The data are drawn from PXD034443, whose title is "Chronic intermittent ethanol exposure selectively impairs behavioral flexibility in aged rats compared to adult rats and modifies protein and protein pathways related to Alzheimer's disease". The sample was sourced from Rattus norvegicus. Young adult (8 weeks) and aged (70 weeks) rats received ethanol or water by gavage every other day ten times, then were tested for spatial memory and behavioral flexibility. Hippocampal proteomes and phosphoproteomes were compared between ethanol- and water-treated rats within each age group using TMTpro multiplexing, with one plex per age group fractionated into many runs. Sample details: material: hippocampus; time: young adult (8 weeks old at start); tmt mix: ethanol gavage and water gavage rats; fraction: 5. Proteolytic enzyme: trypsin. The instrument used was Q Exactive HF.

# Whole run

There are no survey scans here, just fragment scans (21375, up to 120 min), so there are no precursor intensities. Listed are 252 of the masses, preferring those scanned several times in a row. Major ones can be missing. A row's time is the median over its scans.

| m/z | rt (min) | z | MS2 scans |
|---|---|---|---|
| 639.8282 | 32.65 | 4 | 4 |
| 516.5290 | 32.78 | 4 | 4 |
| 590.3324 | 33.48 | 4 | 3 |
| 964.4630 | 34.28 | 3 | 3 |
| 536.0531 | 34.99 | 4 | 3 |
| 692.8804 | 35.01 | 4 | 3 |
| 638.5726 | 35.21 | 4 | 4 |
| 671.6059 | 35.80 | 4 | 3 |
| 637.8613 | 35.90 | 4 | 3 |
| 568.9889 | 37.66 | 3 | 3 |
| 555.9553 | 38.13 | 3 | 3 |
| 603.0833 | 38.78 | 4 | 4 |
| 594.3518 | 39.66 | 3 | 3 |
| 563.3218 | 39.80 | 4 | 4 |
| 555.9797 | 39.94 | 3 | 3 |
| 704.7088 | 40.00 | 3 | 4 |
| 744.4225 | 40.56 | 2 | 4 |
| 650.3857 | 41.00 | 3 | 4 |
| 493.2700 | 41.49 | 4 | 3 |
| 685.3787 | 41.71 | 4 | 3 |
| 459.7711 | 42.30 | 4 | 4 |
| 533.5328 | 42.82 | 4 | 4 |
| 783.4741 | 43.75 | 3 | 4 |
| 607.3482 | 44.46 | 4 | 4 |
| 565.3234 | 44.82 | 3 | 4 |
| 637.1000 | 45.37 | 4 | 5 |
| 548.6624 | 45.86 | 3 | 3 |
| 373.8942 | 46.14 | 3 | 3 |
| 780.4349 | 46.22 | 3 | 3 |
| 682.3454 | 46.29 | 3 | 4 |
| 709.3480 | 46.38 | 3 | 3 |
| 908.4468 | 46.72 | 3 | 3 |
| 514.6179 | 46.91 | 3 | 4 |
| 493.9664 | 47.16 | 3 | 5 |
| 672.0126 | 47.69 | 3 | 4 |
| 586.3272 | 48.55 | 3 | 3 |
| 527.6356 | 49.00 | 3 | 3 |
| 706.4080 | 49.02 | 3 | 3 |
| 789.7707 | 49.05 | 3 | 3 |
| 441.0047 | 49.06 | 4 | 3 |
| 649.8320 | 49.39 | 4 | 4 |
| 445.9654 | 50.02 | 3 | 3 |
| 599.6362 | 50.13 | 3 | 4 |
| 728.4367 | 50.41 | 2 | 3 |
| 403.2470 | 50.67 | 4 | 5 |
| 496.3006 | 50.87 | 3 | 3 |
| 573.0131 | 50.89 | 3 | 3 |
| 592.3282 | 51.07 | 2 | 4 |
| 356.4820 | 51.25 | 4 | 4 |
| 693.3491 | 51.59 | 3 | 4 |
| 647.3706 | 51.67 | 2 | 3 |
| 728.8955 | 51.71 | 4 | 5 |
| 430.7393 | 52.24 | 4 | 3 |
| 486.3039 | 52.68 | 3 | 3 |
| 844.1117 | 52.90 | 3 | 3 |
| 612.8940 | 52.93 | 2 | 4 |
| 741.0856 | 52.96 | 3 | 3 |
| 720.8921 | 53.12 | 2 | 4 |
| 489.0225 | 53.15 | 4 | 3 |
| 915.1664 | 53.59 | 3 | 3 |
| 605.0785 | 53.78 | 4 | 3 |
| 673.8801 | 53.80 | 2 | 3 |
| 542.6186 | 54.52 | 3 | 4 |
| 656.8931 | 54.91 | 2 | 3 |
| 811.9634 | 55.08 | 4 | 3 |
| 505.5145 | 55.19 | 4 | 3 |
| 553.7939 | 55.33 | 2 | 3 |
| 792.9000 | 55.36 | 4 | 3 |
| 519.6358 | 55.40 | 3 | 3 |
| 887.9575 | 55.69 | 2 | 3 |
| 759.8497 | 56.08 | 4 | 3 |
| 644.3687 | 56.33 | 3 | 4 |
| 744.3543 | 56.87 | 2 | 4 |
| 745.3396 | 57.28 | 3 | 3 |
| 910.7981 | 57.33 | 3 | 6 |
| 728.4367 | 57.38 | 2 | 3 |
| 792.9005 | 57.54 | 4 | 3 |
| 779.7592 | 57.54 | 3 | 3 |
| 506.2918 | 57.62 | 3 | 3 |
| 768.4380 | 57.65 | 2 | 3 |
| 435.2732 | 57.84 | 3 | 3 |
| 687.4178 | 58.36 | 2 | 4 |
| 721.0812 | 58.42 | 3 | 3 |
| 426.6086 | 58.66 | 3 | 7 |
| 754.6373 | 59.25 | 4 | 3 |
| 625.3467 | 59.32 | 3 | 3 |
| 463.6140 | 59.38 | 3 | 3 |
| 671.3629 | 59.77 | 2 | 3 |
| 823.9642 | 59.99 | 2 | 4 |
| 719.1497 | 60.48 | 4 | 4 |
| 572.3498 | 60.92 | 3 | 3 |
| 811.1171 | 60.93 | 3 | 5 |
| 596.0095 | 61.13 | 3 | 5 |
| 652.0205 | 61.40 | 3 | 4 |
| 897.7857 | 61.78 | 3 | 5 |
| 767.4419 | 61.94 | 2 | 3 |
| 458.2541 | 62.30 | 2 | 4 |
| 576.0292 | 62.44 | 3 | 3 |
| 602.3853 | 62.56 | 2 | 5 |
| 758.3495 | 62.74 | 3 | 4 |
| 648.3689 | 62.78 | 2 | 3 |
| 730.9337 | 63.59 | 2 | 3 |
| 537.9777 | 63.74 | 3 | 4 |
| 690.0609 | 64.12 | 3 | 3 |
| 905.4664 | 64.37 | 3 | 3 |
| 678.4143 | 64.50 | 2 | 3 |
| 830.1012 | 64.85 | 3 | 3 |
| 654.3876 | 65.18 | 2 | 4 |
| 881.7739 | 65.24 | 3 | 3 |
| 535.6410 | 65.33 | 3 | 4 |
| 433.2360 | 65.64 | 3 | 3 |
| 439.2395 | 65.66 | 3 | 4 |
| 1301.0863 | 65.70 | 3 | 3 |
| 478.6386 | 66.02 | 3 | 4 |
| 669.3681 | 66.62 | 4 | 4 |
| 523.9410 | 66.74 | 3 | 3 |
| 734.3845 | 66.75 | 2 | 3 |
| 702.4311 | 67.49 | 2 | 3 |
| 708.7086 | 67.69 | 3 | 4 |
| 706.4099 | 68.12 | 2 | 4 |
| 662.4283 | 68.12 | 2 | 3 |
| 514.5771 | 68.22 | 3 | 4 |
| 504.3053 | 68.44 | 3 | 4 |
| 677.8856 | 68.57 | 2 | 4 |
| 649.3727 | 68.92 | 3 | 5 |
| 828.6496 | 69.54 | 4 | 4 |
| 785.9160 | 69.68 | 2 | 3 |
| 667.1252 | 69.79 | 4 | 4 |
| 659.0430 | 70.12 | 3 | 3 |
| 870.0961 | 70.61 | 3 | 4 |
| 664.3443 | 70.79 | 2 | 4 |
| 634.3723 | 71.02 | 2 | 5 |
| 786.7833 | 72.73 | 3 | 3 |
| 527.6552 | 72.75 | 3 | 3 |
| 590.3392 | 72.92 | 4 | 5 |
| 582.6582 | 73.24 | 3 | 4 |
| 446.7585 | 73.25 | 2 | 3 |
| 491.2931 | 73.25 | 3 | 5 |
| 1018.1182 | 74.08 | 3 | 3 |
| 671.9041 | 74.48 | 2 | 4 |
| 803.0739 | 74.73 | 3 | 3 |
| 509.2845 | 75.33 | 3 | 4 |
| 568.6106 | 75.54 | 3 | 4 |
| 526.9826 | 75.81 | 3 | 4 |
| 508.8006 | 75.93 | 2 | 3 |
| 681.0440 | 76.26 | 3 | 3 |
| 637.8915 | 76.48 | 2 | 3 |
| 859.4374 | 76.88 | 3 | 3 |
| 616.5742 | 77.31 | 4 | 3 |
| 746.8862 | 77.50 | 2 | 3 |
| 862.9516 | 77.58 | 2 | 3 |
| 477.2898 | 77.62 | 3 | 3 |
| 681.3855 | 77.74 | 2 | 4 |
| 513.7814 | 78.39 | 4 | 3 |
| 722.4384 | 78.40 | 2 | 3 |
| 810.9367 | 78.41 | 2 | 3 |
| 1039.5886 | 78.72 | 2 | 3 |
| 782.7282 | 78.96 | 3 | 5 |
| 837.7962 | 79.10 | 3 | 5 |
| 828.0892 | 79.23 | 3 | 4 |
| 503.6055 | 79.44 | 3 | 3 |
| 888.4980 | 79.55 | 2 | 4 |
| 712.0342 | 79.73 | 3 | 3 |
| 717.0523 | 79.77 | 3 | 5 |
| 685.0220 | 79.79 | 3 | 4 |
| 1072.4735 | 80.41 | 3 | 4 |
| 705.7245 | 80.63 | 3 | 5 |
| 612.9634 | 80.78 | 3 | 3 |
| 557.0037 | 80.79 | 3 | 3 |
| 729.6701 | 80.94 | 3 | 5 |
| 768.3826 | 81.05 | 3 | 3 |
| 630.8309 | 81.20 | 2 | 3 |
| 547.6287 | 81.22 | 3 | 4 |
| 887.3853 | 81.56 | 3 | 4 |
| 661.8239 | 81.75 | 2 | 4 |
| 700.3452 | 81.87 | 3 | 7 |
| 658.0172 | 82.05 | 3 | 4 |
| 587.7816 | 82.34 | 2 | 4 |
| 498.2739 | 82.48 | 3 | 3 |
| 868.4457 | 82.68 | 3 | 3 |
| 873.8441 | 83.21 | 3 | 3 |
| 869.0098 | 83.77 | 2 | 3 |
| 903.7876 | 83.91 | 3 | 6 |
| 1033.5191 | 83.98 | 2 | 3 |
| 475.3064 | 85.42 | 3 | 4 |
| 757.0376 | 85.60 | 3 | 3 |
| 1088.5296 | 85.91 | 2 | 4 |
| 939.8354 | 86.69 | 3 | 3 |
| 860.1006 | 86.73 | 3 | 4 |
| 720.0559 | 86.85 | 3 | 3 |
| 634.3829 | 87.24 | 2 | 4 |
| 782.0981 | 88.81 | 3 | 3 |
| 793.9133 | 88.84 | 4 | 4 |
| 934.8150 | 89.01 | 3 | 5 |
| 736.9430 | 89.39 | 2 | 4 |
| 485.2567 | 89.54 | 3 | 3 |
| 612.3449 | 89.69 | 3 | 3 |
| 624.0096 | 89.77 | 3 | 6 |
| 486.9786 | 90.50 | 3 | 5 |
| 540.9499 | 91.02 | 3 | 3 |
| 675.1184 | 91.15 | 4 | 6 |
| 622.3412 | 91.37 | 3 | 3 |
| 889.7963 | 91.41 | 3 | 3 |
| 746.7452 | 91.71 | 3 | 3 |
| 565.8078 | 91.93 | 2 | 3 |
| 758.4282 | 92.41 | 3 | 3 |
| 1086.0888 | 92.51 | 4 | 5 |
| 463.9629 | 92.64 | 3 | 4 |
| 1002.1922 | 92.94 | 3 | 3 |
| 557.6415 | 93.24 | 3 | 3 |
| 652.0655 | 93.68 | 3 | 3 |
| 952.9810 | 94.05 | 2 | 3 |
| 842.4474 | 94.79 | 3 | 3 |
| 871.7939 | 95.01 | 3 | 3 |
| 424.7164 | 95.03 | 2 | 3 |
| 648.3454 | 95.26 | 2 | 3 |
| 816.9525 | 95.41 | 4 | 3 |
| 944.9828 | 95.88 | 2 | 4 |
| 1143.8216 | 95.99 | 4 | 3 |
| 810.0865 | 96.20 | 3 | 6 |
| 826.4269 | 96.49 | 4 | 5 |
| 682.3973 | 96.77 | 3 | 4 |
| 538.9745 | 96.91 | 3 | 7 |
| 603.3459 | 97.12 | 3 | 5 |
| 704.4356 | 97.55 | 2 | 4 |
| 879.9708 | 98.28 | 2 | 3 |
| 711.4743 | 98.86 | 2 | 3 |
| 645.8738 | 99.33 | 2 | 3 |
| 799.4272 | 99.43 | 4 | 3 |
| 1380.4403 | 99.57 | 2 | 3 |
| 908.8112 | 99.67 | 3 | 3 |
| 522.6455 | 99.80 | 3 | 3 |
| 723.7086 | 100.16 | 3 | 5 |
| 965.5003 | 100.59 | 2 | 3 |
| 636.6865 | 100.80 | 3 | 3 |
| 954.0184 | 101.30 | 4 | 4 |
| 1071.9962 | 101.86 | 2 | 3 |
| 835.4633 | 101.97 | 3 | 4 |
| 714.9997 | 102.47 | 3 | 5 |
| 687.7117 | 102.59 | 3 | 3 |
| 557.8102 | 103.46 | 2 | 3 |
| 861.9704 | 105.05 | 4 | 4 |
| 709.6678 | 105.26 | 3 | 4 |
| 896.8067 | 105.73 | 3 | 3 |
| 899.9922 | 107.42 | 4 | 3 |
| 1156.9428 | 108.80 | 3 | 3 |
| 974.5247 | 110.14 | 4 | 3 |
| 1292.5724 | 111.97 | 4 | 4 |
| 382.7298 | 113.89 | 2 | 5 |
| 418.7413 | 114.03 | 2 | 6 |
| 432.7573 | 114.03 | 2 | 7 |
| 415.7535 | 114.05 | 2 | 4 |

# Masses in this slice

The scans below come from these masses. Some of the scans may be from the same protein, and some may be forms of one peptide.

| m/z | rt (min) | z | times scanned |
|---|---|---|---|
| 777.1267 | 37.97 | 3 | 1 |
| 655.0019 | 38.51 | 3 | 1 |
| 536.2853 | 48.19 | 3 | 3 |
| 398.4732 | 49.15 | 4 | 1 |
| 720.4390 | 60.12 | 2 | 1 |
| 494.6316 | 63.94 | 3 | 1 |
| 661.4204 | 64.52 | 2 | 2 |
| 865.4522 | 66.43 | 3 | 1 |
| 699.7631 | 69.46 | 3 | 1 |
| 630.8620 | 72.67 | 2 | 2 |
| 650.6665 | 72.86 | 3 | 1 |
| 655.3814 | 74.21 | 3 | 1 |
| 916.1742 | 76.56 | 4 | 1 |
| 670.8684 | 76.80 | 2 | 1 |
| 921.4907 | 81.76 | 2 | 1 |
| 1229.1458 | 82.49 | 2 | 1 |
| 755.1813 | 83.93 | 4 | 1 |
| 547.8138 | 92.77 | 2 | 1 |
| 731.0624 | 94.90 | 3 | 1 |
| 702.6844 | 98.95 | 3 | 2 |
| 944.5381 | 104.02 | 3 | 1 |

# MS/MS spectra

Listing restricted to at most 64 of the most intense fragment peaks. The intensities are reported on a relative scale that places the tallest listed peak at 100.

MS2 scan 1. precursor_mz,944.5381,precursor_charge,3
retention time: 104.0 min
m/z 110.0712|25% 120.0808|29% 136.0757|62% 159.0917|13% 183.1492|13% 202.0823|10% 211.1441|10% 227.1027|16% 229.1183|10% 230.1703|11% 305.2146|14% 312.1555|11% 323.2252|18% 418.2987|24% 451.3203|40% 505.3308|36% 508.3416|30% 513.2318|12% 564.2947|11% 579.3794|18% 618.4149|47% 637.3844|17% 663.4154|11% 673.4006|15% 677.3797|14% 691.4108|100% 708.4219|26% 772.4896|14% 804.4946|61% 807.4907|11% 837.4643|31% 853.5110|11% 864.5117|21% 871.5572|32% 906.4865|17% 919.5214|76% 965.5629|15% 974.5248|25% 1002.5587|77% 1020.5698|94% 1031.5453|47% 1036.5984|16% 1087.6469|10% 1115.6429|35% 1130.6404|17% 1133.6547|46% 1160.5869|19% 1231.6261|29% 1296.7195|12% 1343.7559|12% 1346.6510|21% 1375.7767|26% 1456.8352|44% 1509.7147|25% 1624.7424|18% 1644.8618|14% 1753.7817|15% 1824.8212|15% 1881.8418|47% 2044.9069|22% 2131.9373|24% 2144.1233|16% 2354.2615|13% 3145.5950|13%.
Fragment annotation:
451.3203 y1 +K[TMTpro]
508.3416 y2 +G
637.3844 y3 +E
807.4907 y5 +GL
864.5117 y6 +G
965.5629 y7 +T
1036.5984 y8 +A
1375.7767 y11 +PEI
505.3308 b2 +[TMTpro]-VT
618.4149 b3 +L
772.4896 b5 +PG
871.5572 b6 +V
1130.6404 b9 +SGD
1343.7559 b11 +VN
1456.8352 b12 +L
513.2318 int(PGVSGD)
305.2146 tag ion
Best candidate: [TMTpro]-VTLPGVSGDVNLPEIATGGLEGK[TMTpro], probability 0.99
From: AHNAK nucleoprotein (Ahnak, A0ABK0LFP9)

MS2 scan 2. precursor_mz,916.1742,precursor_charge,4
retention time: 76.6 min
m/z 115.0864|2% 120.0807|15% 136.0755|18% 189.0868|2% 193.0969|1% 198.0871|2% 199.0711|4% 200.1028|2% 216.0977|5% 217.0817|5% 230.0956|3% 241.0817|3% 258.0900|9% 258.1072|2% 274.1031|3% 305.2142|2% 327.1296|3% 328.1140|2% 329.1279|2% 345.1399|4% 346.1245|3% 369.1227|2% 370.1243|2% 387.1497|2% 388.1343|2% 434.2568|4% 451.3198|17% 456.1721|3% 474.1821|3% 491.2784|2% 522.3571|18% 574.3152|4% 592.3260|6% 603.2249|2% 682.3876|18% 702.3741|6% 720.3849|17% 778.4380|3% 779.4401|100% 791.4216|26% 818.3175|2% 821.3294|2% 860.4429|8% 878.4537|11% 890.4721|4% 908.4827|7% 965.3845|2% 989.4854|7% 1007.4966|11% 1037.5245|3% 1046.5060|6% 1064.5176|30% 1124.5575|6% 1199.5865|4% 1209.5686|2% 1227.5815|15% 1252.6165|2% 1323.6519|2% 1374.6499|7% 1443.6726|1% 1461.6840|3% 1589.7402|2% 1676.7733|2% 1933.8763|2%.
Fragment annotation:
451.3198 y1 +K[TMTpro]
522.3571 y2 +A
682.3876 y3 +C[Carbamidomethyl]
779.4401 y4 +P
908.4827 y5 +E
1037.5245 y6 +E
1124.5575 y7 +S
1252.6165 y8 +Q
1323.6519 y9 +A
434.2568 b1 +[TMTpro]-E
491.2784 b2 +G
592.3260 b3 +T
720.3849 b4 +Q
791.4216 b5 +A
878.4537 b6 +S
1007.4966 b7 +E
1064.5176 b8 +G
1227.5815 b9 +Y
1374.6499 b10 +F
1461.6840 b11 +S
1589.7402 b12 +Q
1676.7733 b13 +S
1933.8763 b15 +QE
890.4721 y5-H2O
574.3152 b3-H2O
702.3741 b4-H2O
860.4429 b6-H2O
989.4854 b7-H2O
1046.5060 b8-H2O
1209.5686 b9-H2O
1443.6726 b11-H2O
1199.5865 a9
189.0868 int(SE-CO)
198.0871 int(SQ-H2O)
199.0711 int(SE-H2O)
200.1028 int(QA)
216.0977 int(SQ)
217.0817 int(SE)
230.0956 int(PC[Carbamidomethyl]-CO)
258.0900 int(PC[Carbamidomethyl])
258.1072 int(QE)
274.1031 int(SEG)
327.1296 int(SQE-H2O)
328.1140 int(SEE-H2O)
329.1279 int(PC[Carbamidomethyl]A)
345.1399 int(SQE)
346.1245 int(SEE)
370.1243 int(EEE-H2O)
387.1497 int(QEE)
388.1343 int(EEE)
474.1821 int(SQEE)
120.0807 F immonium
136.0755 Y immonium
305.2142 tag ion
Best candidate: [TMTpro]-EGTQASEGYFSQSQEEEFAQSEEPC[Carbamidomethyl]AK[TMTpro], probability 0.99
From: a variant or close relative of Drebrin (Dbn1, Q07266)

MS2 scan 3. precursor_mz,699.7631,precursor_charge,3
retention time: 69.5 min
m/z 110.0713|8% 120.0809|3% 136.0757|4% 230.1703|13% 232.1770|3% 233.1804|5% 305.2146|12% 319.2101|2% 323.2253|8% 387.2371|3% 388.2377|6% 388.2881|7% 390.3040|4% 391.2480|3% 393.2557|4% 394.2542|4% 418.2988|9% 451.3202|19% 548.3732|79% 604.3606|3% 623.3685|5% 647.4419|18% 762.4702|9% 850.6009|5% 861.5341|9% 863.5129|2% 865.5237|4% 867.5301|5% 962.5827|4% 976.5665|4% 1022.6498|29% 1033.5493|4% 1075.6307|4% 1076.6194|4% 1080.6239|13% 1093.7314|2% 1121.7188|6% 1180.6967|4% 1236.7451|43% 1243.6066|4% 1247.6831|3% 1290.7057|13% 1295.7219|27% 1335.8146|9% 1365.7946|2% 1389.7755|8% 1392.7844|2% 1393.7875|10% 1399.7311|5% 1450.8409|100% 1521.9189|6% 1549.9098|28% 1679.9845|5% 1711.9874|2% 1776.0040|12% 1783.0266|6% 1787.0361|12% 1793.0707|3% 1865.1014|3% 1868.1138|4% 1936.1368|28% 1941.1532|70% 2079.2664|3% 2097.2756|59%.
Fragment annotation:
451.3202 y1 +K[TMTpro]
548.3732 y2 +P
647.4419 y3 +V
762.4702 y4 +D
861.5341 y5 +V
976.5665 y6 +D
1075.6307 y7 +V
1247.6831 y9 +GD
1679.9845 y10 +K[TMTpro]
418.2988 b1 +[TMTpro]-I
850.6009 b2 +K[TMTpro]
1022.6498 b4 +GD
1121.7188 b5 +V
1236.7451 b6 +D
1335.8146 b7 +V
1450.8409 b8 +D
1549.9098 b9 +V
390.3040 a1
1521.9189 a9
2097.2756 prec
305.2146 tag ion
Best candidate: [TMTpro]-IK[TMTpro]GDVDVDVPK[TMTpro], probability 0.99
From: AHNAK nucleoprotein (Ahnak, A0ABK0LFP9)

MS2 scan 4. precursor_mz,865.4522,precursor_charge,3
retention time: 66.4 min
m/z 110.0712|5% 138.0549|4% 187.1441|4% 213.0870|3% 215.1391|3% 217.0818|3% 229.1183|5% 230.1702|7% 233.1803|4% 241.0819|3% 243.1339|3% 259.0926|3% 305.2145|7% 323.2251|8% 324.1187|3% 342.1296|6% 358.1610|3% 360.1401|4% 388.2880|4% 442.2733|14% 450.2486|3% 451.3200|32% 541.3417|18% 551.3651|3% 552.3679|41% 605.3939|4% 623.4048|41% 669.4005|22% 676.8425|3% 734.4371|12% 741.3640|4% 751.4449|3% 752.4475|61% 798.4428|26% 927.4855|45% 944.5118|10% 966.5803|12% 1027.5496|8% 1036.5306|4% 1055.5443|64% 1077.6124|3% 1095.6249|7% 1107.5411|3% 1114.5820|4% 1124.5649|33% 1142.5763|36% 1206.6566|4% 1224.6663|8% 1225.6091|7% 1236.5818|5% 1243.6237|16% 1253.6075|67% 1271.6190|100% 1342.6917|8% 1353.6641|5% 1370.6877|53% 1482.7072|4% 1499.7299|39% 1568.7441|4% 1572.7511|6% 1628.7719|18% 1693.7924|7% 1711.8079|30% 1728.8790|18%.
Fragment annotation:
451.3200 y1 +K[TMTpro]
552.3679 y2 +T
623.4048 y3 +A
752.4475 y4 +E
966.5803 y6 +TI
1095.6249 y7 +E
1224.6663 y8 +E
442.2733 b1 +[TMTpro]-H
541.3417 b2 +V
669.4005 b3 +Q
798.4428 b4 +E
927.4855 b5 +E
1055.5443 b6 +Q
1142.5763 b7 +S
1271.6190 b8 +E
1370.6877 b9 +V
1499.7299 b10 +E
1628.7719 b11 +E
605.3939 y3-H2O
734.4371 y4-H2O
1077.6124 y7-H2O
1206.6566 y8-H2O
1124.5649 b7-H2O
1253.6075 b8-H2O
1353.6641 b9-NH3
676.8425 b9-H2O++
1482.7072 b10-NH3
741.3640 b10-H2O++
1711.8079 b12-H2O
1027.5496 a6
1114.5820 a7
1243.6237 a8
1342.6917 a9
187.1441 int(TI-CO)
215.1391 int(TI)
217.0818 int(SE)
229.1183 int(EV)
241.0819 int(EE-H2O)
243.1339 int(IE)
259.0926 int(EE)
342.1296 int(EET-H2O)
358.1610 int(EVE)
360.1401 int(EET)
110.0712 H immonium
305.2145 tag ion
Best candidate: [TMTpro]-HVQEEQSEVEETIEATK[TMTpro], probability 0.99
From: Neurofilament light polypeptide (Nefl, P19527)

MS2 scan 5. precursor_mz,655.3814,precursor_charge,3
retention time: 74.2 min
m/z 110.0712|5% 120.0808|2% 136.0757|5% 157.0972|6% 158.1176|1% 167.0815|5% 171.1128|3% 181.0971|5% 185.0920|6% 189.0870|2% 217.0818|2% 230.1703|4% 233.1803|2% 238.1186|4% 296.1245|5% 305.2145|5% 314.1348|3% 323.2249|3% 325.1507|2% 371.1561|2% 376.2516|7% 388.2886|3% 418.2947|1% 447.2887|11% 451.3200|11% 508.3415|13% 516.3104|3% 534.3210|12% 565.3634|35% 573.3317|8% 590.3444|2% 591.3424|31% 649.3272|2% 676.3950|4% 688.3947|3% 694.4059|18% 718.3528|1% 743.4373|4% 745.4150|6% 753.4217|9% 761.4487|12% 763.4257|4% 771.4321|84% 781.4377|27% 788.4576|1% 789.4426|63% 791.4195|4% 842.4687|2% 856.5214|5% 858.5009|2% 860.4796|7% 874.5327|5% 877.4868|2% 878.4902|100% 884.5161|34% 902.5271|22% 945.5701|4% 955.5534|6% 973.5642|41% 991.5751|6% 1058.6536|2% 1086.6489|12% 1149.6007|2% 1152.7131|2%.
Fragment annotation:
451.3200 y1 +K[TMTpro]
508.3415 y2 +G
565.3634 y3 +G
694.4059 y4 +E
781.4377 y5 +S
878.4902 y6 +P
991.5751 y7 +L
376.2516 b1 +[TMTpro]-A
447.2887 b2 +A
534.3210 b3 +S
591.3424 b4 +G
688.3947 b5 +P
789.4426 b6 +T
902.5271 b7 +L
973.5642 b8 +A
1086.6489 b9 +L
676.3950 y4-H2O
763.4257 y5-H2O
860.4796 y6-H2O
516.3104 b3-H2O
573.3317 b4-H2O
771.4321 b6-H2O
884.5161 b7-H2O
955.5534 b8-H2O
761.4487 a6
874.5327 a7
945.5701 a8
1058.6536 a9
157.0972 int(PS-CO)
167.0815 int(PS-H2O)
185.0920 int(PS)
189.0870 int(SE-CO)
217.0818 int(SE)
296.1245 int(PSE-H2O)
314.1348 int(PSE)
371.1561 int(PSEG)
305.2145 tag ion
Best candidate: [TMTpro]-AASGPTLALPSEGGK[TMTpro], probability 0.99
From: Potassium channel subfamily T member 2 (Kcnt2, Q6UVM4)

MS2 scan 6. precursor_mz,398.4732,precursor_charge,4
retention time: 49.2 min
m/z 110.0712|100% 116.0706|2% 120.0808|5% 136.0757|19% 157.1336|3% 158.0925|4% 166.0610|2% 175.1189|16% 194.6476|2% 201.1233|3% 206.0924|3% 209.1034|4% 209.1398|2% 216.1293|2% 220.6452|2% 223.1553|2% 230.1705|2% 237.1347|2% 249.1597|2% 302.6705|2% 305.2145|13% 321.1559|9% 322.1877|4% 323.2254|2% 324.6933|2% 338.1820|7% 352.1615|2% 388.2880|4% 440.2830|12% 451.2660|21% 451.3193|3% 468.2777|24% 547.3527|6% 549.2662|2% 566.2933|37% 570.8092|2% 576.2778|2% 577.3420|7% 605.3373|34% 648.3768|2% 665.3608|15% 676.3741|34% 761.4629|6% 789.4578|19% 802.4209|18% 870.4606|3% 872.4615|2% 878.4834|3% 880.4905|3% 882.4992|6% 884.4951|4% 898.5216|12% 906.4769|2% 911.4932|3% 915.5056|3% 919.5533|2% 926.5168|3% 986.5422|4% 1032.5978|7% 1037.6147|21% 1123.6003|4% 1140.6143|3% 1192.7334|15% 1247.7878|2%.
Fragment annotation:
175.1189 y1 +R
338.1820 y2 +Y
451.2660 y3 +I
566.2933 y4 +D
665.3608 y5 +V
802.4209 y6 +H
915.5056 y7 +I
986.5422 y8 +A
1123.6003 y9 +H
468.2777 b1 +[TMTpro]-Y
605.3373 b2 +H
676.3741 b3 +A
789.4578 b4 +I
926.5168 b5 +H
1140.6143 b7 +VD
570.8092 b7++
158.0925 y1-NH3
321.1559 y2-NH3
549.2662 y4-NH3
440.2830 a1
577.3420 a2
648.3768 a3
761.4629 a4
898.5216 a5
209.1034 int(HA)
209.1398 int(HV-CO)
237.1347 int(HV)
322.1877 int(HAI)
352.1615 int(HVD)
110.0712 H immonium
136.0757 Y immonium
305.2145 tag ion
Best candidate: [TMTpro]-YHAIHVDIYR, probability 0.99
From: Methionine--tRNA ligase, cytoplasmic (Mars1, D3Z941)

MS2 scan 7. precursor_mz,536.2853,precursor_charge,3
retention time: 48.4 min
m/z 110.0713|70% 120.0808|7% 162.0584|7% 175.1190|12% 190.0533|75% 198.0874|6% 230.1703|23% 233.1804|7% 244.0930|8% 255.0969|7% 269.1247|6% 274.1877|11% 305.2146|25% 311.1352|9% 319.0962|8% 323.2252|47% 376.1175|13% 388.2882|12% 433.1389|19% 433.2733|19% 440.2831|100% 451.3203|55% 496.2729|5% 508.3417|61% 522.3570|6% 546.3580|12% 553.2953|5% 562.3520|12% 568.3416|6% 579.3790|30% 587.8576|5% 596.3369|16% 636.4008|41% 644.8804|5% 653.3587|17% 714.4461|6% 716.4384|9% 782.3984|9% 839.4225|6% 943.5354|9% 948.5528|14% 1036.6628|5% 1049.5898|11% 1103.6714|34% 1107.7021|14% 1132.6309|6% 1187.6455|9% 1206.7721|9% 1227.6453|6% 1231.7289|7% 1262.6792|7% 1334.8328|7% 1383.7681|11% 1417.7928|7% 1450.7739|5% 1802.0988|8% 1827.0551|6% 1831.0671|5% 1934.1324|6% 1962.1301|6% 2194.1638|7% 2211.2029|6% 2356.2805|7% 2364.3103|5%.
Fragment annotation: no ion series assigned
Best candidate: unidentified

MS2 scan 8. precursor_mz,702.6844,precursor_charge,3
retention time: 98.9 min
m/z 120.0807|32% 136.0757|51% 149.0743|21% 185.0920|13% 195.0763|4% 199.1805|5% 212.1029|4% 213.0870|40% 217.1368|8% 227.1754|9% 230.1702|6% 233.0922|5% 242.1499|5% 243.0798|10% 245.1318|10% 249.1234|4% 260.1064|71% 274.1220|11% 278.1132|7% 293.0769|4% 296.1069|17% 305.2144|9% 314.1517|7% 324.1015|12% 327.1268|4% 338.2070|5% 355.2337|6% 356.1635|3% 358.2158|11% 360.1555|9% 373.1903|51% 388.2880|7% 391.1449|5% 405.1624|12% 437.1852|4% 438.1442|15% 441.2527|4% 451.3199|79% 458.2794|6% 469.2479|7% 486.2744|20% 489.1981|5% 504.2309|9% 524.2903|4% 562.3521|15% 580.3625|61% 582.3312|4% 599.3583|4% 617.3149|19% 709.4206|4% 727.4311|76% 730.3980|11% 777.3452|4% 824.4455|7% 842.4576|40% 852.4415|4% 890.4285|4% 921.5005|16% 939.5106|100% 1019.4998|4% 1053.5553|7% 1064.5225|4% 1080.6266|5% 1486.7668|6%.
Fragment annotation:
451.3199 y1 +K[TMTpro]
580.3625 y2 +E
727.4311 y3 +F
842.4576 y4 +D
939.5106 y5 +P
1053.5553 y6 +N
260.1064 b2 +MQ
373.1903 b3 +L
486.2744 b4 +I
617.3149 b5 +M
730.3980 b6 +L
890.4285 b7 +C[Carbamidomethyl]
562.3521 y2-H2O
709.4206 y3-H2O
824.4455 y4-H2O
921.5005 y5-H2O
243.0798 b2-NH3
356.1635 b3-NH3
469.2479 b4-NH3
458.2794 a4
185.0920 int(PD-CO)
199.1805 int(LI-CO)
212.1029 int(NP)
213.0870 int(PD)
217.1368 int(IM-CO)
227.1754 int(LI)
242.1499 int(QL)
245.1318 int(IM)
274.1220 int(LC[Carbamidomethyl])
278.1132 int(YN)
296.1069 int(C[Carbamidomethyl]Y-CO)
324.1015 int(C[Carbamidomethyl]Y)
355.2337 int(QLI)
358.2158 int(LIM)
360.1555 int(PDF)
405.1624 int(MLC[Carbamidomethyl])
437.1852 int(LC[Carbamidomethyl]Y)
438.1442 int(C[Carbamidomethyl]YN)
489.1981 int(PDFE)
120.0807 F immonium
136.0757 Y immonium
305.2144 tag ion
Best candidate: MQLIMLC[Carbamidomethyl]YNPDFEK[TMTpro], probability 0.99
From: Glutathione S-transferase Mu 1 (Gstm1, P04905)

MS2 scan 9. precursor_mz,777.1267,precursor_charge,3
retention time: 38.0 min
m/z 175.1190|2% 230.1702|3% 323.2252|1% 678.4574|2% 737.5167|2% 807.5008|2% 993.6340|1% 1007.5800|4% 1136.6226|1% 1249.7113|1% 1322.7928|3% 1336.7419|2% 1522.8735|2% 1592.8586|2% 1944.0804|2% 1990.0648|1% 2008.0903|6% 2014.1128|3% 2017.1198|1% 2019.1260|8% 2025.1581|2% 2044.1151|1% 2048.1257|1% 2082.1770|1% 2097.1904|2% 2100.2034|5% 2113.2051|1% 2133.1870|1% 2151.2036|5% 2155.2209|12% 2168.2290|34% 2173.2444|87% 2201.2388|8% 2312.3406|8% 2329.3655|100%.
Fragment annotation:
175.1190 y1 +R
678.4574 y3 +AK[TMTpro]
807.5008 y4 +E
1007.5800 y6 +AE
1136.6226 y7 +E
1249.7113 y8 +L
1336.7419 y9 +S
1592.8586 y11 +QQ
737.5167 b1 +[TMTpro]-K[TMTpro]
993.6340 b3 +QQ
1322.7928 b6 +SLE
1522.8735 b8 +AE
2329.3655 prec
Best candidate: [TMTpro]-K[TMTpro]QQSLEAEEAK[TMTpro]R, probability 0.90
From: Drebrin (Dbn1, Q07266)

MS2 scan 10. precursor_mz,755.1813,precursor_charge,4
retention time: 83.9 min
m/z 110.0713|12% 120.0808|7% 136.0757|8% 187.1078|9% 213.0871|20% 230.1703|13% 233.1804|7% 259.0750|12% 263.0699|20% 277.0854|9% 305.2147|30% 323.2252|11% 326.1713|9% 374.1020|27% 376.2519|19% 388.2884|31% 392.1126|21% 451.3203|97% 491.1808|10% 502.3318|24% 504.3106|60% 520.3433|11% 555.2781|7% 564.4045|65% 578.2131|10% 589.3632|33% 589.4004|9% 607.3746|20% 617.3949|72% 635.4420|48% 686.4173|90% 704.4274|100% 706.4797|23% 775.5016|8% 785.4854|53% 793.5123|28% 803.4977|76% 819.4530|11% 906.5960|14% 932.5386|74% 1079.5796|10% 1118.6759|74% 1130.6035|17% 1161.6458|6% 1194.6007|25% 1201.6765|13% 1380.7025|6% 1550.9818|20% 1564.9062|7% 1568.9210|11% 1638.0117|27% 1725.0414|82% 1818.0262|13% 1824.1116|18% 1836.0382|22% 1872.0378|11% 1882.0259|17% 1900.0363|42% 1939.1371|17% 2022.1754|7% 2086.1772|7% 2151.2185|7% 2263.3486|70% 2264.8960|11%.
Fragment annotation:
451.3203 y1 +K[TMTpro]
564.4045 y2 +L
635.4420 y3 +A
706.4797 y4 +A
793.5123 y5 +S
906.5960 y6 +L
1118.6759 y8 +PD
1550.9818 y9 +K[TMTpro]
1638.0117 y10 +S
1725.0414 y11 +S
1824.1116 y12 +V
1939.1371 y13 +D
2086.1772 y14 +M[Oxidation]
376.2519 b1 +[TMTpro]-A
504.3106 b2 +Q
617.3949 b3 +I
704.4274 b4 +S
803.4977 b5 +V
932.5386 b6 +E
1079.5796 b7 +M[Oxidation]
1194.6007 b8 +D
1380.7025 b10 +VS
1900.0363 b12 +SK[TMTpro]
775.5016 y5-H2O
2022.1754 y14-CH4SO
2151.2185 y15-CH4SO
686.4173 b4-H2O
785.4854 b5-H2O
1130.6035 b8-CH4SO
1836.0382 b12-CH4SO
1882.0259 b12-H2O
589.4004 a3
1872.0378 a12
187.1078 int(SV)
213.0871 int(PD)
259.0750 int(EM[Oxidation]-H2O)
263.0699 int(M[Oxidation]D)
277.0854 int(EM[Oxidation])
326.1713 int(PDL)
374.1020 int(EM[Oxidation]D-H2O)
392.1126 int(EM[Oxidation]D)
491.1808 int(VEM[Oxidation]D)
502.3318 int(SK[TMTpro]-H2O)
520.3433 int(SK[TMTpro])
555.2781 int(PDLSAA)
589.3632 int(SSK[TMTpro]-H2O)
607.3746 int(SSK[TMTpro])
305.2147 tag ion
Best candidate: [TMTpro]-AQISVEM[Oxidation]DVSSK[TMTpro]PDLSAALK[TMTpro], probability 0.99
From: Neurofilament light polypeptide (Nefl, P19527)

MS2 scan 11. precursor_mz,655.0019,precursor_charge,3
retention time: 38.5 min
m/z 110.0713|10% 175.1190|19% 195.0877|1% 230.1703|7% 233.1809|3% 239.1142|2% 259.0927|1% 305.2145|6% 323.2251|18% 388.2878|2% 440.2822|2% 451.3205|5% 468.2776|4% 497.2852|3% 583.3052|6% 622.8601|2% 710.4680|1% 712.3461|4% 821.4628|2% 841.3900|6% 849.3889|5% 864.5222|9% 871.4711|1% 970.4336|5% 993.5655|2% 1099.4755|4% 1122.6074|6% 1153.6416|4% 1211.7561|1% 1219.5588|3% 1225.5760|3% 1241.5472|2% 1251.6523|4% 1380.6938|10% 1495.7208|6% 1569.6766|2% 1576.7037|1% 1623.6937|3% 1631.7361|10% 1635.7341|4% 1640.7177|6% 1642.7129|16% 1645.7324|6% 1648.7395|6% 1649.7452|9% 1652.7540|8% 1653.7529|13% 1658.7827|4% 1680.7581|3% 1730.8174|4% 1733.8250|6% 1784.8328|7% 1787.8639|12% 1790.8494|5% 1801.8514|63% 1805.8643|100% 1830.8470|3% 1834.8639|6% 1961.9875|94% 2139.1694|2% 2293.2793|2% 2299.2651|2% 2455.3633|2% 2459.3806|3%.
Fragment annotation:
175.1190 y1 +R
864.5222 y5
993.5655 y6 +E
497.2852 y6++
1122.6074 y7 +E
1251.6523 y8 +E
1380.6938 y9 +E
1495.7208 y10 +D
468.2776 b1 +[TMTpro]-Y
583.3052 b2 +D
712.3461 b3 +E
841.3900 b4 +E
970.4336 b5 +E
1099.4755 b6 +E
1241.5472 b8 +AA
440.2822 a1
305.2145 tag ion
Best candidate: [TMTpro]-YDEEEEAAK[TMTpro]DR, probability 0.99
From: Glycogen [starch] synthase, muscle (Gys1, A2RRU1)

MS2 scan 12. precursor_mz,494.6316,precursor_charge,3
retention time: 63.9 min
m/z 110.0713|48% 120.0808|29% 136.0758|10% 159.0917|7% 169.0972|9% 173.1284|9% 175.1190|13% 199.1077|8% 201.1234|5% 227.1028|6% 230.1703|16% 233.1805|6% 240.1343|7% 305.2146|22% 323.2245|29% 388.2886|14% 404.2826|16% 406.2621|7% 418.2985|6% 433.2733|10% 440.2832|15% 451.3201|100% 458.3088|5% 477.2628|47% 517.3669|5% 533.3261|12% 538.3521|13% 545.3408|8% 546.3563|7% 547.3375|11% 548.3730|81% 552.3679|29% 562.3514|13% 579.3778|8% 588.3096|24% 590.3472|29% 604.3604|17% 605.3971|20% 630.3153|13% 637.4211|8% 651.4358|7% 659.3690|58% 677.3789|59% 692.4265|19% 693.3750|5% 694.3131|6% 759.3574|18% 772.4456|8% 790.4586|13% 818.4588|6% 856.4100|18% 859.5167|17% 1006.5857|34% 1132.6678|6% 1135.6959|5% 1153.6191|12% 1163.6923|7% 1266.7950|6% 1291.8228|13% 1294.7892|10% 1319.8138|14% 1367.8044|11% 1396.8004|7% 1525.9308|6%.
Fragment annotation:
451.3201 y1 +K[TMTpro]
548.3730 y2 +P
605.3971 y3 +G
692.4265 y4 +S
477.2628 b2 +[TMTpro]-GD
590.3472 b3 +I
677.3789 b4 +S
790.4586 b5 +L
659.3690 b4-H2O
772.4456 b5-H2O
562.3514 a3
173.1284 int(IS-CO)
201.1234 int(IS)
305.2146 tag ion
Best candidate: [TMTpro]-GDISLSGPK[TMTpro], probability 0.99
From: AHNAK nucleoprotein (Ahnak, A0ABK0LFP9)

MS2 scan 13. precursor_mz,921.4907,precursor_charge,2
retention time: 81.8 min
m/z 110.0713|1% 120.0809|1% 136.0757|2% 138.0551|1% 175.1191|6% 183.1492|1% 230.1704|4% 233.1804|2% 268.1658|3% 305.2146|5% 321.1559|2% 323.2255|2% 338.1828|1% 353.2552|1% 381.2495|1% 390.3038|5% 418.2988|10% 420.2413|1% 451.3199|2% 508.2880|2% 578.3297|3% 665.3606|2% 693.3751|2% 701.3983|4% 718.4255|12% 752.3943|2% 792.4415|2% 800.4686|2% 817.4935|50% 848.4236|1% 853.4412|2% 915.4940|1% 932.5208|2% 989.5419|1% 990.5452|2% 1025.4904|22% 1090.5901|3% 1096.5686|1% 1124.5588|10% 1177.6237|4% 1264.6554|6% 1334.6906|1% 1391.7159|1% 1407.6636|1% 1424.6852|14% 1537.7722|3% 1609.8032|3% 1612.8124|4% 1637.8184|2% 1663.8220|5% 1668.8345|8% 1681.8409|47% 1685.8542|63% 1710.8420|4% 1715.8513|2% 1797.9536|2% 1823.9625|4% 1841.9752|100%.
Fragment annotation:
175.1191 y1 +R
338.1828 y2 +Y
508.2880 y4 +GI
718.4255 y6 +PI
817.4935 y7 +V
932.5208 y8 +D
989.5419 y9 +G
1090.5901 y10 +T
1177.6237 y11 +S
1264.6554 y12 +S
1424.6852 y13 +C[Carbamidomethyl]
418.2988 b1 +[TMTpro]-L
578.3297 b2 +C[Carbamidomethyl]
665.3606 b3 +S
752.3943 b4 +S
853.4412 b5 +T
1025.4904 b7 +GD
1124.5588 b8 +V
1334.6906 b10 +PI
1391.7159 b11 +G
321.1559 y2-NH3
701.3983 y6-NH3
800.4686 y7-NH3
915.4940 y8-NH3
1407.6636 y13-NH3
390.3038 a1
1096.5686 a8
1841.9752 prec
268.1658 int(PIG)
381.2495 int(PIGI)
136.0757 Y immonium
305.2146 tag ion
Best candidate: [TMTpro]-LC[Carbamidomethyl]SSTGDVPIGIYR, probability 0.99
From: Potassium channel subfamily T member 2 (Kcnt2, Q6UVM4)

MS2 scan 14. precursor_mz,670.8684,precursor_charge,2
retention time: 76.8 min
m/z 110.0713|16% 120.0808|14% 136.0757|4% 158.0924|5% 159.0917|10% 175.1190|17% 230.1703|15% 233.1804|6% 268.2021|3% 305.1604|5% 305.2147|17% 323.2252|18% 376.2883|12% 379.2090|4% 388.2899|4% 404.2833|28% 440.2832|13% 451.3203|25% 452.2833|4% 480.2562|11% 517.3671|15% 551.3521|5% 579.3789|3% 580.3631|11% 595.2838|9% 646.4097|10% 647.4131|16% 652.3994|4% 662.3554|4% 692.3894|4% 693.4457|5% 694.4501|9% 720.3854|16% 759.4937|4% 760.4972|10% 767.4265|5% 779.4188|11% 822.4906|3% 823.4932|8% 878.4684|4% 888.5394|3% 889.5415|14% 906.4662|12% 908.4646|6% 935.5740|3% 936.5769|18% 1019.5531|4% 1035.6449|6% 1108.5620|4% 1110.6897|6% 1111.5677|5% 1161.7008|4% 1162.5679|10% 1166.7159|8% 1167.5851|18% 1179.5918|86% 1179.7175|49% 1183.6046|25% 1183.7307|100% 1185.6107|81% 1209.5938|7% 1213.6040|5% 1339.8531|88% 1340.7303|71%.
Fragment annotation:
175.1190 y1 +R
692.3894 y5
779.4188 y6 +S
908.4646 y7 +E
720.3854 b4
906.4662 b5 +W
1019.5531 b6 +I
158.0924 y1-NH3
305.1604 y2-NH3
878.4684 a5
662.3554 prec-NH3++
1340.7303 prec
120.0808 F immonium
159.0917 W immonium
305.2147 tag ion
Best candidate: [TMTpro]-QESAWIFR, probability 0.90
From: Sodium/hydrogen exchanger (Slc9a7, A0ABK0LXD6)

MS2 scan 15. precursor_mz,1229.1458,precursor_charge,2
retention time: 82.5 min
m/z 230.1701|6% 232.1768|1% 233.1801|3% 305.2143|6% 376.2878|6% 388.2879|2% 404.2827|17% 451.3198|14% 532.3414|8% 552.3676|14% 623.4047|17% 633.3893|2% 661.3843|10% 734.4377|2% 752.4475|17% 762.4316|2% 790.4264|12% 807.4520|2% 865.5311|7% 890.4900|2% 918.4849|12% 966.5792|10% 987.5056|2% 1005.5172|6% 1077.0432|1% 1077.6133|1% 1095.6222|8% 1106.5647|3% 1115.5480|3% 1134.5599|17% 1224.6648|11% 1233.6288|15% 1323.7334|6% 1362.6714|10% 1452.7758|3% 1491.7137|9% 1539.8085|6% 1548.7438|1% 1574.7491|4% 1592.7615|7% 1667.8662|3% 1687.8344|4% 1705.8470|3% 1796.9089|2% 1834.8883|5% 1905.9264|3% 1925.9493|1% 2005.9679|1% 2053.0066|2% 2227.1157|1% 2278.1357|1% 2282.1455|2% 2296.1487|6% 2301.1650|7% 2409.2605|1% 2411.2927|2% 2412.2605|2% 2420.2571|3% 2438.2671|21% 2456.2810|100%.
Compared with scan 4, this peptide measures about 137.06 Da lighter. Recurring here: that scan's y1, y2, y3, y4, y6, y7 and y8. Moved by the same mass: that scan's b2 to 404.2827 (b1 here), b3 to 532.3414 (b2 here), b4 to 661.3843 (b3 here), b5 to 790.4264 (b4 here), b6 to 918.4849 (b5 here).
Fragment annotation:
451.3198 y1 +K[TMTpro]
552.3676 y2 +T
623.4047 y3 +A
752.4475 y4 +E
865.5311 y5 +I
966.5792 y6 +T
1095.6222 y7 +E
1224.6648 y8 +E
1323.7334 y9 +V
1452.7758 y10 +E
1539.8085 y11 +S
1667.8662 y12 +Q
1796.9089 y13 +E
1925.9493 y14 +E
404.2827 b1 +[TMTpro]-V
532.3414 b2 +Q
661.3843 b3 +E
790.4264 b4 +E
918.4849 b5 +Q
1005.5172 b6 +S
1134.5599 b7 +E
1233.6288 b8 +V
1362.6714 b9 +E
1491.7137 b10 +E
1592.7615 b11 +T
1705.8470 b12 +I
1834.8883 b13 +E
1905.9264 b14 +A
734.4377 y4-H2O
1077.6133 y7-H2O
987.5056 b6-H2O
1574.7491 b11-H2O
1687.8344 b12-H2O
376.2878 a1
633.3893 a3
762.4316 a4
890.4900 a5
1106.5647 a7
305.2143 tag ion
Best candidate: [TMTpro]-VQEEQSEVEETIEATK[TMTpro], probability 0.99
From: Neurofilament light polypeptide (Nefl, P19527)

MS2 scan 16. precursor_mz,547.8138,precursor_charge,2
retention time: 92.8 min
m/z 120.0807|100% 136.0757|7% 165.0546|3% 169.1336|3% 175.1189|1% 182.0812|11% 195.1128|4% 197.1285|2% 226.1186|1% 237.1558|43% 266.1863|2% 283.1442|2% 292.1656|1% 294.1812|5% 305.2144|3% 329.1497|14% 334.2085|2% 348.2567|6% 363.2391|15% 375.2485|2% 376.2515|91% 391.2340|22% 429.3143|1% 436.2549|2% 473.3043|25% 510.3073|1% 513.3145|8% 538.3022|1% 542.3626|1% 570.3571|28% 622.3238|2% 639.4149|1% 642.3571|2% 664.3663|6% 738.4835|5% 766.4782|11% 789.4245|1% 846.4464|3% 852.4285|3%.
Fragment annotation:
182.0812 y1 +Y
329.1497 y2 +F
622.3238 y5 +PPV
376.2515 b1 +[TMTpro]-A
473.3043 b2 +P
570.3571 b3 +P
766.4782 b5 +PV
348.2567 a1
542.3626 a3
738.4835 a5
169.1336 int(PV-CO)
195.1128 int(PP)
197.1285 int(PV)
292.1656 int(PPP)
294.1812 int(PPV)
391.2340 int(PPPV)
538.3022 int(PPPVF)
120.0807 F immonium
136.0757 Y immonium
305.2144 tag ion
Best candidate: [TMTpro]-APPPVFY, probability 0.95
From: Drebrin (Dbn1, Q07266)

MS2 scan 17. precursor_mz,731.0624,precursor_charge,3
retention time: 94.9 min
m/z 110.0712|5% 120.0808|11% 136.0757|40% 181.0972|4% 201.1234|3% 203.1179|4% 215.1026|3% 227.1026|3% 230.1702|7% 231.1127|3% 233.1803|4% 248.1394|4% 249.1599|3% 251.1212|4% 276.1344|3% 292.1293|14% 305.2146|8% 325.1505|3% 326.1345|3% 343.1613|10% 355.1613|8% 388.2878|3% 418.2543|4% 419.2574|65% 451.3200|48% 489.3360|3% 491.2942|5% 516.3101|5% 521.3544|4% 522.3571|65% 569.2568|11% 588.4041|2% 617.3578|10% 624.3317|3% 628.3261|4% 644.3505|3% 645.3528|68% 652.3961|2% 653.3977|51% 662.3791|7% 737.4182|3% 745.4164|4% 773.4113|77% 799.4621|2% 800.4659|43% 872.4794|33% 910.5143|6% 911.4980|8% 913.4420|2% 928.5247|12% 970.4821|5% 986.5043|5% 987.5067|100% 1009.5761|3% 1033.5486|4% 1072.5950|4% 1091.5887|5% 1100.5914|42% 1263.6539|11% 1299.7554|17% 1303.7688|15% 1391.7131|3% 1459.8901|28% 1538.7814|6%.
Fragment annotation:
451.3200 y1 +K[TMTpro]
522.3571 y2 +A
653.3977 y3 +M
800.4659 y4 +F
928.5247 y5 +Q
1091.5887 y6 +Y
419.2574 b1 +[TMTpro]-N
516.3101 b2 +P
645.3528 b3 +E
773.4113 b4 +Q
872.4794 b5 +V
987.5067 b6 +D
1100.5914 b7 +L
1263.6539 b8 +Y
1391.7131 b9 +Q
1538.7814 b10 +F
911.4980 y5-NH3
628.3261 b3-NH3
970.4821 b6-NH3
617.3578 a3
745.4164 a4
1072.5950 a7
215.1026 int(VD)
227.1026 int(PE)
248.1394 int(QF-CO)
276.1344 int(QF)
292.1293 int(YQ)
343.1613 int(QVD)
355.1613 int(PEQ)
569.2568 int(PEQVD)
120.0808 F immonium
136.0757 Y immonium
305.2146 tag ion
Best candidate: [TMTpro]-NPEQVDLYQFMAK[TMTpro], probability 0.99
From: Methionine--tRNA ligase, cytoplasmic (Mars1, D3Z941)

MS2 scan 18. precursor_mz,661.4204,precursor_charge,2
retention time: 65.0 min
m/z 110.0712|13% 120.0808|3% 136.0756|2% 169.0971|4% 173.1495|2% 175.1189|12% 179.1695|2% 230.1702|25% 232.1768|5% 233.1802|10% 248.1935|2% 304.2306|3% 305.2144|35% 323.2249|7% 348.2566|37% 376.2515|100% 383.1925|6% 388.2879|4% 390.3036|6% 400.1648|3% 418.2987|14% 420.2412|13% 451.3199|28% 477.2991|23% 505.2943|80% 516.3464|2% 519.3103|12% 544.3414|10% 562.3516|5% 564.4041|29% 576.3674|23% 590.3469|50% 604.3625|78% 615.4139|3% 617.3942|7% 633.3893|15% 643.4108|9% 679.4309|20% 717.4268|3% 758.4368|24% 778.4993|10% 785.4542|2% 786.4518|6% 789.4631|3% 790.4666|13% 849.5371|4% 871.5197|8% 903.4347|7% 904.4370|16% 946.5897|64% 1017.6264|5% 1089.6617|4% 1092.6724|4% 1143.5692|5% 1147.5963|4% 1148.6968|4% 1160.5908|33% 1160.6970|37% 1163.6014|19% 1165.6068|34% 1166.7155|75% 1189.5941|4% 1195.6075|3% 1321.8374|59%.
Fragment annotation:
451.3199 y1 +K[TMTpro]
564.4041 y2 +L
679.4309 y3 +D
778.4993 y4 +V
849.5371 y5 +A
946.5897 y6 +P
376.2515 b1 +[TMTpro]-A
544.3414 b3 +PA
643.4108 b4 +V
758.4368 b5 +D
871.5197 b6 +L
348.2566 a1
516.3464 a3
615.4139 a4
1321.8374 prec
383.1925 int(PAVD)
305.2144 tag ion
Best candidate: [TMTpro]-APAVDLK[TMTpro], probability 0.99
From: AHNAK nucleoprotein (Ahnak, A0ABK0LFP9)

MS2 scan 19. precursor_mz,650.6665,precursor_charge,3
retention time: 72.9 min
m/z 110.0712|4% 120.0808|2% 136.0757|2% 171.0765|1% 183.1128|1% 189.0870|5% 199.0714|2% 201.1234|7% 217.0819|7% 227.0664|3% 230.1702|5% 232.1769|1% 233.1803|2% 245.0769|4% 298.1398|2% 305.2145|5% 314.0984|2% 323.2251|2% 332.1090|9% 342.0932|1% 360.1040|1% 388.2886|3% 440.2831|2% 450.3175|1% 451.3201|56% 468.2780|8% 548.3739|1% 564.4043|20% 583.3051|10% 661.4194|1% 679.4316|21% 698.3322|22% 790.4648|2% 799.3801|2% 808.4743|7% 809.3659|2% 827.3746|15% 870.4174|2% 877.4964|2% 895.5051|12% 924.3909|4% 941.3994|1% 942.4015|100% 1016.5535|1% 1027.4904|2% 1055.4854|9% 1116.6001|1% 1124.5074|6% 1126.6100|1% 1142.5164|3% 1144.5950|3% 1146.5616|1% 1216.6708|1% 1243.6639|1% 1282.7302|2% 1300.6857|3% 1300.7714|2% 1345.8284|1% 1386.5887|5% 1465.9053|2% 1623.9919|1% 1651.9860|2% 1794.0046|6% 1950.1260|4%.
Fragment annotation:
451.3201 y1 +K[TMTpro]
564.4043 y2 +I
679.4316 y3 +D
808.4743 y4 +E
895.5051 y5 +S
468.2780 b1 +[TMTpro]-Y
583.3051 b2 +D
698.3322 b3 +D
827.3746 b4 +E
942.4015 b5 +D
1055.4854 b6 +I
1142.5164 b7 +S
1386.5887 b9 +ED
661.4194 y3-H2O
790.4648 y4-H2O
877.4964 y5-H2O
809.3659 b4-H2O
924.3909 b5-H2O
1124.5074 b7-H2O
440.2831 a1
799.3801 a4
1027.4904 a6
183.1128 int(IS-H2O)
189.0870 int(SE-CO)
199.0714 int(SE-H2O)
201.1234 int(IS)
217.0819 int(SE)
227.0664 int(DE-H2O)
245.0769 int(DE)
314.0984 int(SED-H2O)
332.1090 int(SED)
342.0932 int(DDE-H2O)
360.1040 int(DDE)
136.0757 Y immonium
305.2145 tag ion
Best candidate: [TMTpro]-YDDEDISEDIK[TMTpro], probability 0.99
From: V-type proton ATPase subunit H (Atp6v1h, A0A8I5ZWI2)

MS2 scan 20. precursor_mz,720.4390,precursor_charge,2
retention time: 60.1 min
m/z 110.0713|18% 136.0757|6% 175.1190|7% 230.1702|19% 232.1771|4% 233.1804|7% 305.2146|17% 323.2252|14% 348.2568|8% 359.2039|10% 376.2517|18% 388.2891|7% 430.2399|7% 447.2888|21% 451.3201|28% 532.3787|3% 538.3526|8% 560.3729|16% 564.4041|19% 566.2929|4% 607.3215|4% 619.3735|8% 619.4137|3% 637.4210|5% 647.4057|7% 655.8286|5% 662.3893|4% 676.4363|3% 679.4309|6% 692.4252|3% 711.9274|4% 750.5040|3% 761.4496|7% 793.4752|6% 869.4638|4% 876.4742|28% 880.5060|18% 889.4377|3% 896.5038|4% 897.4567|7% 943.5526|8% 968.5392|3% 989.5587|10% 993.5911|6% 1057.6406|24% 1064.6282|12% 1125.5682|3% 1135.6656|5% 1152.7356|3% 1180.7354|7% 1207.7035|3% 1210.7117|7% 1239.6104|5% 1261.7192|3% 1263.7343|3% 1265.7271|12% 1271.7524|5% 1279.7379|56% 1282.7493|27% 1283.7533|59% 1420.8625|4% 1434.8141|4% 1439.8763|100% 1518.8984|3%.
Fragment annotation:
451.3201 y1 +K[TMTpro]
564.4041 y2 +L
679.4309 y3 +D
793.4752 y4 +N
880.5060 y5 +S
993.5911 y6 +I
1064.6282 y7 +A
376.2517 b1 +[TMTpro]-A
447.2888 b2 +A
560.3729 b3 +I
647.4057 b4 +S
761.4496 b5 +N
876.4742 b6 +D
989.5587 b7 +L
348.2568 a1
532.3787 a3
619.4137 a4
711.9274 prec-NH3++
1439.8763 prec
305.2146 tag ion
Best candidate: [TMTpro]-AAISNDLK[TMTpro], probability 0.99
From: Neurofilament light polypeptide (Nefl, P19527)

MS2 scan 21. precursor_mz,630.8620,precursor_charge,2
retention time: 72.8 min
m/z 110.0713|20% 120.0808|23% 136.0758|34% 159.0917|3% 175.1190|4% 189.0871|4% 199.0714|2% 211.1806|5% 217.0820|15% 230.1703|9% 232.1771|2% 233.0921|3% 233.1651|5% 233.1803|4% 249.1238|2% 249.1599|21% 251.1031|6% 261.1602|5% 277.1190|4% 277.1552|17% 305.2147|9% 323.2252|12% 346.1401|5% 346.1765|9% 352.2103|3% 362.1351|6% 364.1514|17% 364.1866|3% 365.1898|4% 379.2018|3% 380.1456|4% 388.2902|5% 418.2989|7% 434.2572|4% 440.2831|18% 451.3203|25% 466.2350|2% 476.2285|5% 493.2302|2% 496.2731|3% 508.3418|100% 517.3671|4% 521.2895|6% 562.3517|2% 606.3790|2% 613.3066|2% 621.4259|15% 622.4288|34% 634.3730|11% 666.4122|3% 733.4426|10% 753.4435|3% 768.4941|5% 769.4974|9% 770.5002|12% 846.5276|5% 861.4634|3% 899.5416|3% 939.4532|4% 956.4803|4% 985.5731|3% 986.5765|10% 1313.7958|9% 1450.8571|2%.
Fragment annotation:
451.3203 y1 +K[TMTpro]
508.3418 y2 +G
621.4259 y3 +L
768.4941 y4 +F
277.1552 b2 +LY
364.1866 b3 +S
493.2302 b4 +E
346.1765 b3-H2O
249.1599 a2
189.0871 int(SE-CO)
199.0714 int(SE-H2O)
217.0820 int(SE)
233.0921 int(YS-H2O)
233.1651 int(FL-CO)
249.1238 int(EF-CO)
251.1031 int(YS)
261.1602 int(FL)
277.1190 int(EF)
346.1401 int(SEF-H2O)
362.1351 int(YSE-H2O)
364.1514 int(SEF)
380.1456 int(YSE)
120.0808 F immonium
136.0758 Y immonium
305.2147 tag ion
Best candidate: LYSEFLGK[TMTpro], probability 0.70; else IYSEFLGK[TMTpro], probability 0.30
These differ only by I and L, which have the same mass.
From: Glutathione S-transferase Mu 1 (Gstm1, P04905) (or a close relative)

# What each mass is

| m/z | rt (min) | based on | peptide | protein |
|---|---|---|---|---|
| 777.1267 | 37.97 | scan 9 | [TMTpro]-K[TMTpro]QQSLEAEEAK[TMTpro]R | Dbn1 |
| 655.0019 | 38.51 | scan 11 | [TMTpro]-YDEEEEAAK[TMTpro]DR | Gys1 |
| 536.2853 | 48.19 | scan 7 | not assigned | - |
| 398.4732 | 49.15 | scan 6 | [TMTpro]-YHAIHVDIYR | Mars1 |
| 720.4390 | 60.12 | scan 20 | [TMTpro]-AAISNDLK[TMTpro] | Nefl |
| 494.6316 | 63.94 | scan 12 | [TMTpro]-GDISLSGPK[TMTpro] | Ahnak |
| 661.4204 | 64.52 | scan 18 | [TMTpro]-APAVDLK[TMTpro] | Ahnak |
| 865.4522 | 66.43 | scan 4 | [TMTpro]-HVQEEQSEVEETIEATK[TMTpro] | Nefl |
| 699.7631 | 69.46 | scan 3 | [TMTpro]-IK[TMTpro]GDVDVDVPK[TMTpro] | Ahnak |
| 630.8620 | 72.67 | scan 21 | LYSEFLGK[TMTpro] (I or L uncertain) | Gstm1 (or a close relative) |
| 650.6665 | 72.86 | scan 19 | [TMTpro]-YDDEDISEDIK[TMTpro] | Atp6v1h |
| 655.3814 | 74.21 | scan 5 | [TMTpro]-AASGPTLALPSEGGK[TMTpro] | Kcnt2 |
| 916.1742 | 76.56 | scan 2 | [TMTpro]-EGTQASEGYFSQSQEEEFAQSEEPC[Carbamidomethyl]AK[TMTpro] | a variant or close relative of Dbn1 |
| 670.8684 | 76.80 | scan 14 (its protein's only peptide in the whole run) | [TMTpro]-QESAWIFR | Slc9a7 (rests on one peptide) |
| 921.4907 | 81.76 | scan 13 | [TMTpro]-LC[Carbamidomethyl]SSTGDVPIGIYR | Kcnt2 |
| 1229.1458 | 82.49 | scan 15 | [TMTpro]-VQEEQSEVEETIEATK[TMTpro] | Nefl |
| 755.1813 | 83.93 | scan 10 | [TMTpro]-AQISVEM[Oxidation]DVSSK[TMTpro]PDLSAALK[TMTpro] | Nefl |
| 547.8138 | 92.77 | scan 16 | [TMTpro]-APPPVFY | Dbn1 |
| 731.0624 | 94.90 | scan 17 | [TMTpro]-NPEQVDLYQFMAK[TMTpro] | Mars1 |
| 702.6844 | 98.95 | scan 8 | MQLIMLC[Carbamidomethyl]YNPDFEK[TMTpro] | Gstm1 |
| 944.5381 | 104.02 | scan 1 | [TMTpro]-VTLPGVSGDVNLPEIATGGLEGK[TMTpro] | Ahnak |

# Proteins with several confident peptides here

- Scans 1, 3, 12 and 18: 4 peptides of AHNAK nucleoprotein (Ahnak, A0ABK0LFP9). These scans cover residues 497-519, 687-695, 1633-1639 and 2219-2229 of its 5678 residues.
- Scans 2, 9 and 16: 3 peptides of Drebrin (Dbn1, Q07266) or of its close relatives.
- Scans 4, 10, 15 and 20: 4 peptides of Neurofilament light polypeptide (Nefl, P19527). These scans cover residues 77-84, 241-260 and 447-463 of its 542 residues.
- Scans 5 and 13: 2 peptides of Potassium channel subfamily T member 2 (Kcnt2, Q6UVM4). These scans cover residues 615-629 and 954-967 of its 1142 residues.
- Scans 6 and 17: 2 peptides of Methionine--tRNA ligase, cytoplasmic (Mars1, D3Z941). These scans cover residues 338-347 and 544-556 of its 979 residues.
- Scans 8 and 21: 2 peptides of Glutathione S-transferase Mu 1 (Gstm1, P04905). These scans cover residues 109-122 and 137-144 of its 218 residues. 1 of the peptides could also come from a close relative.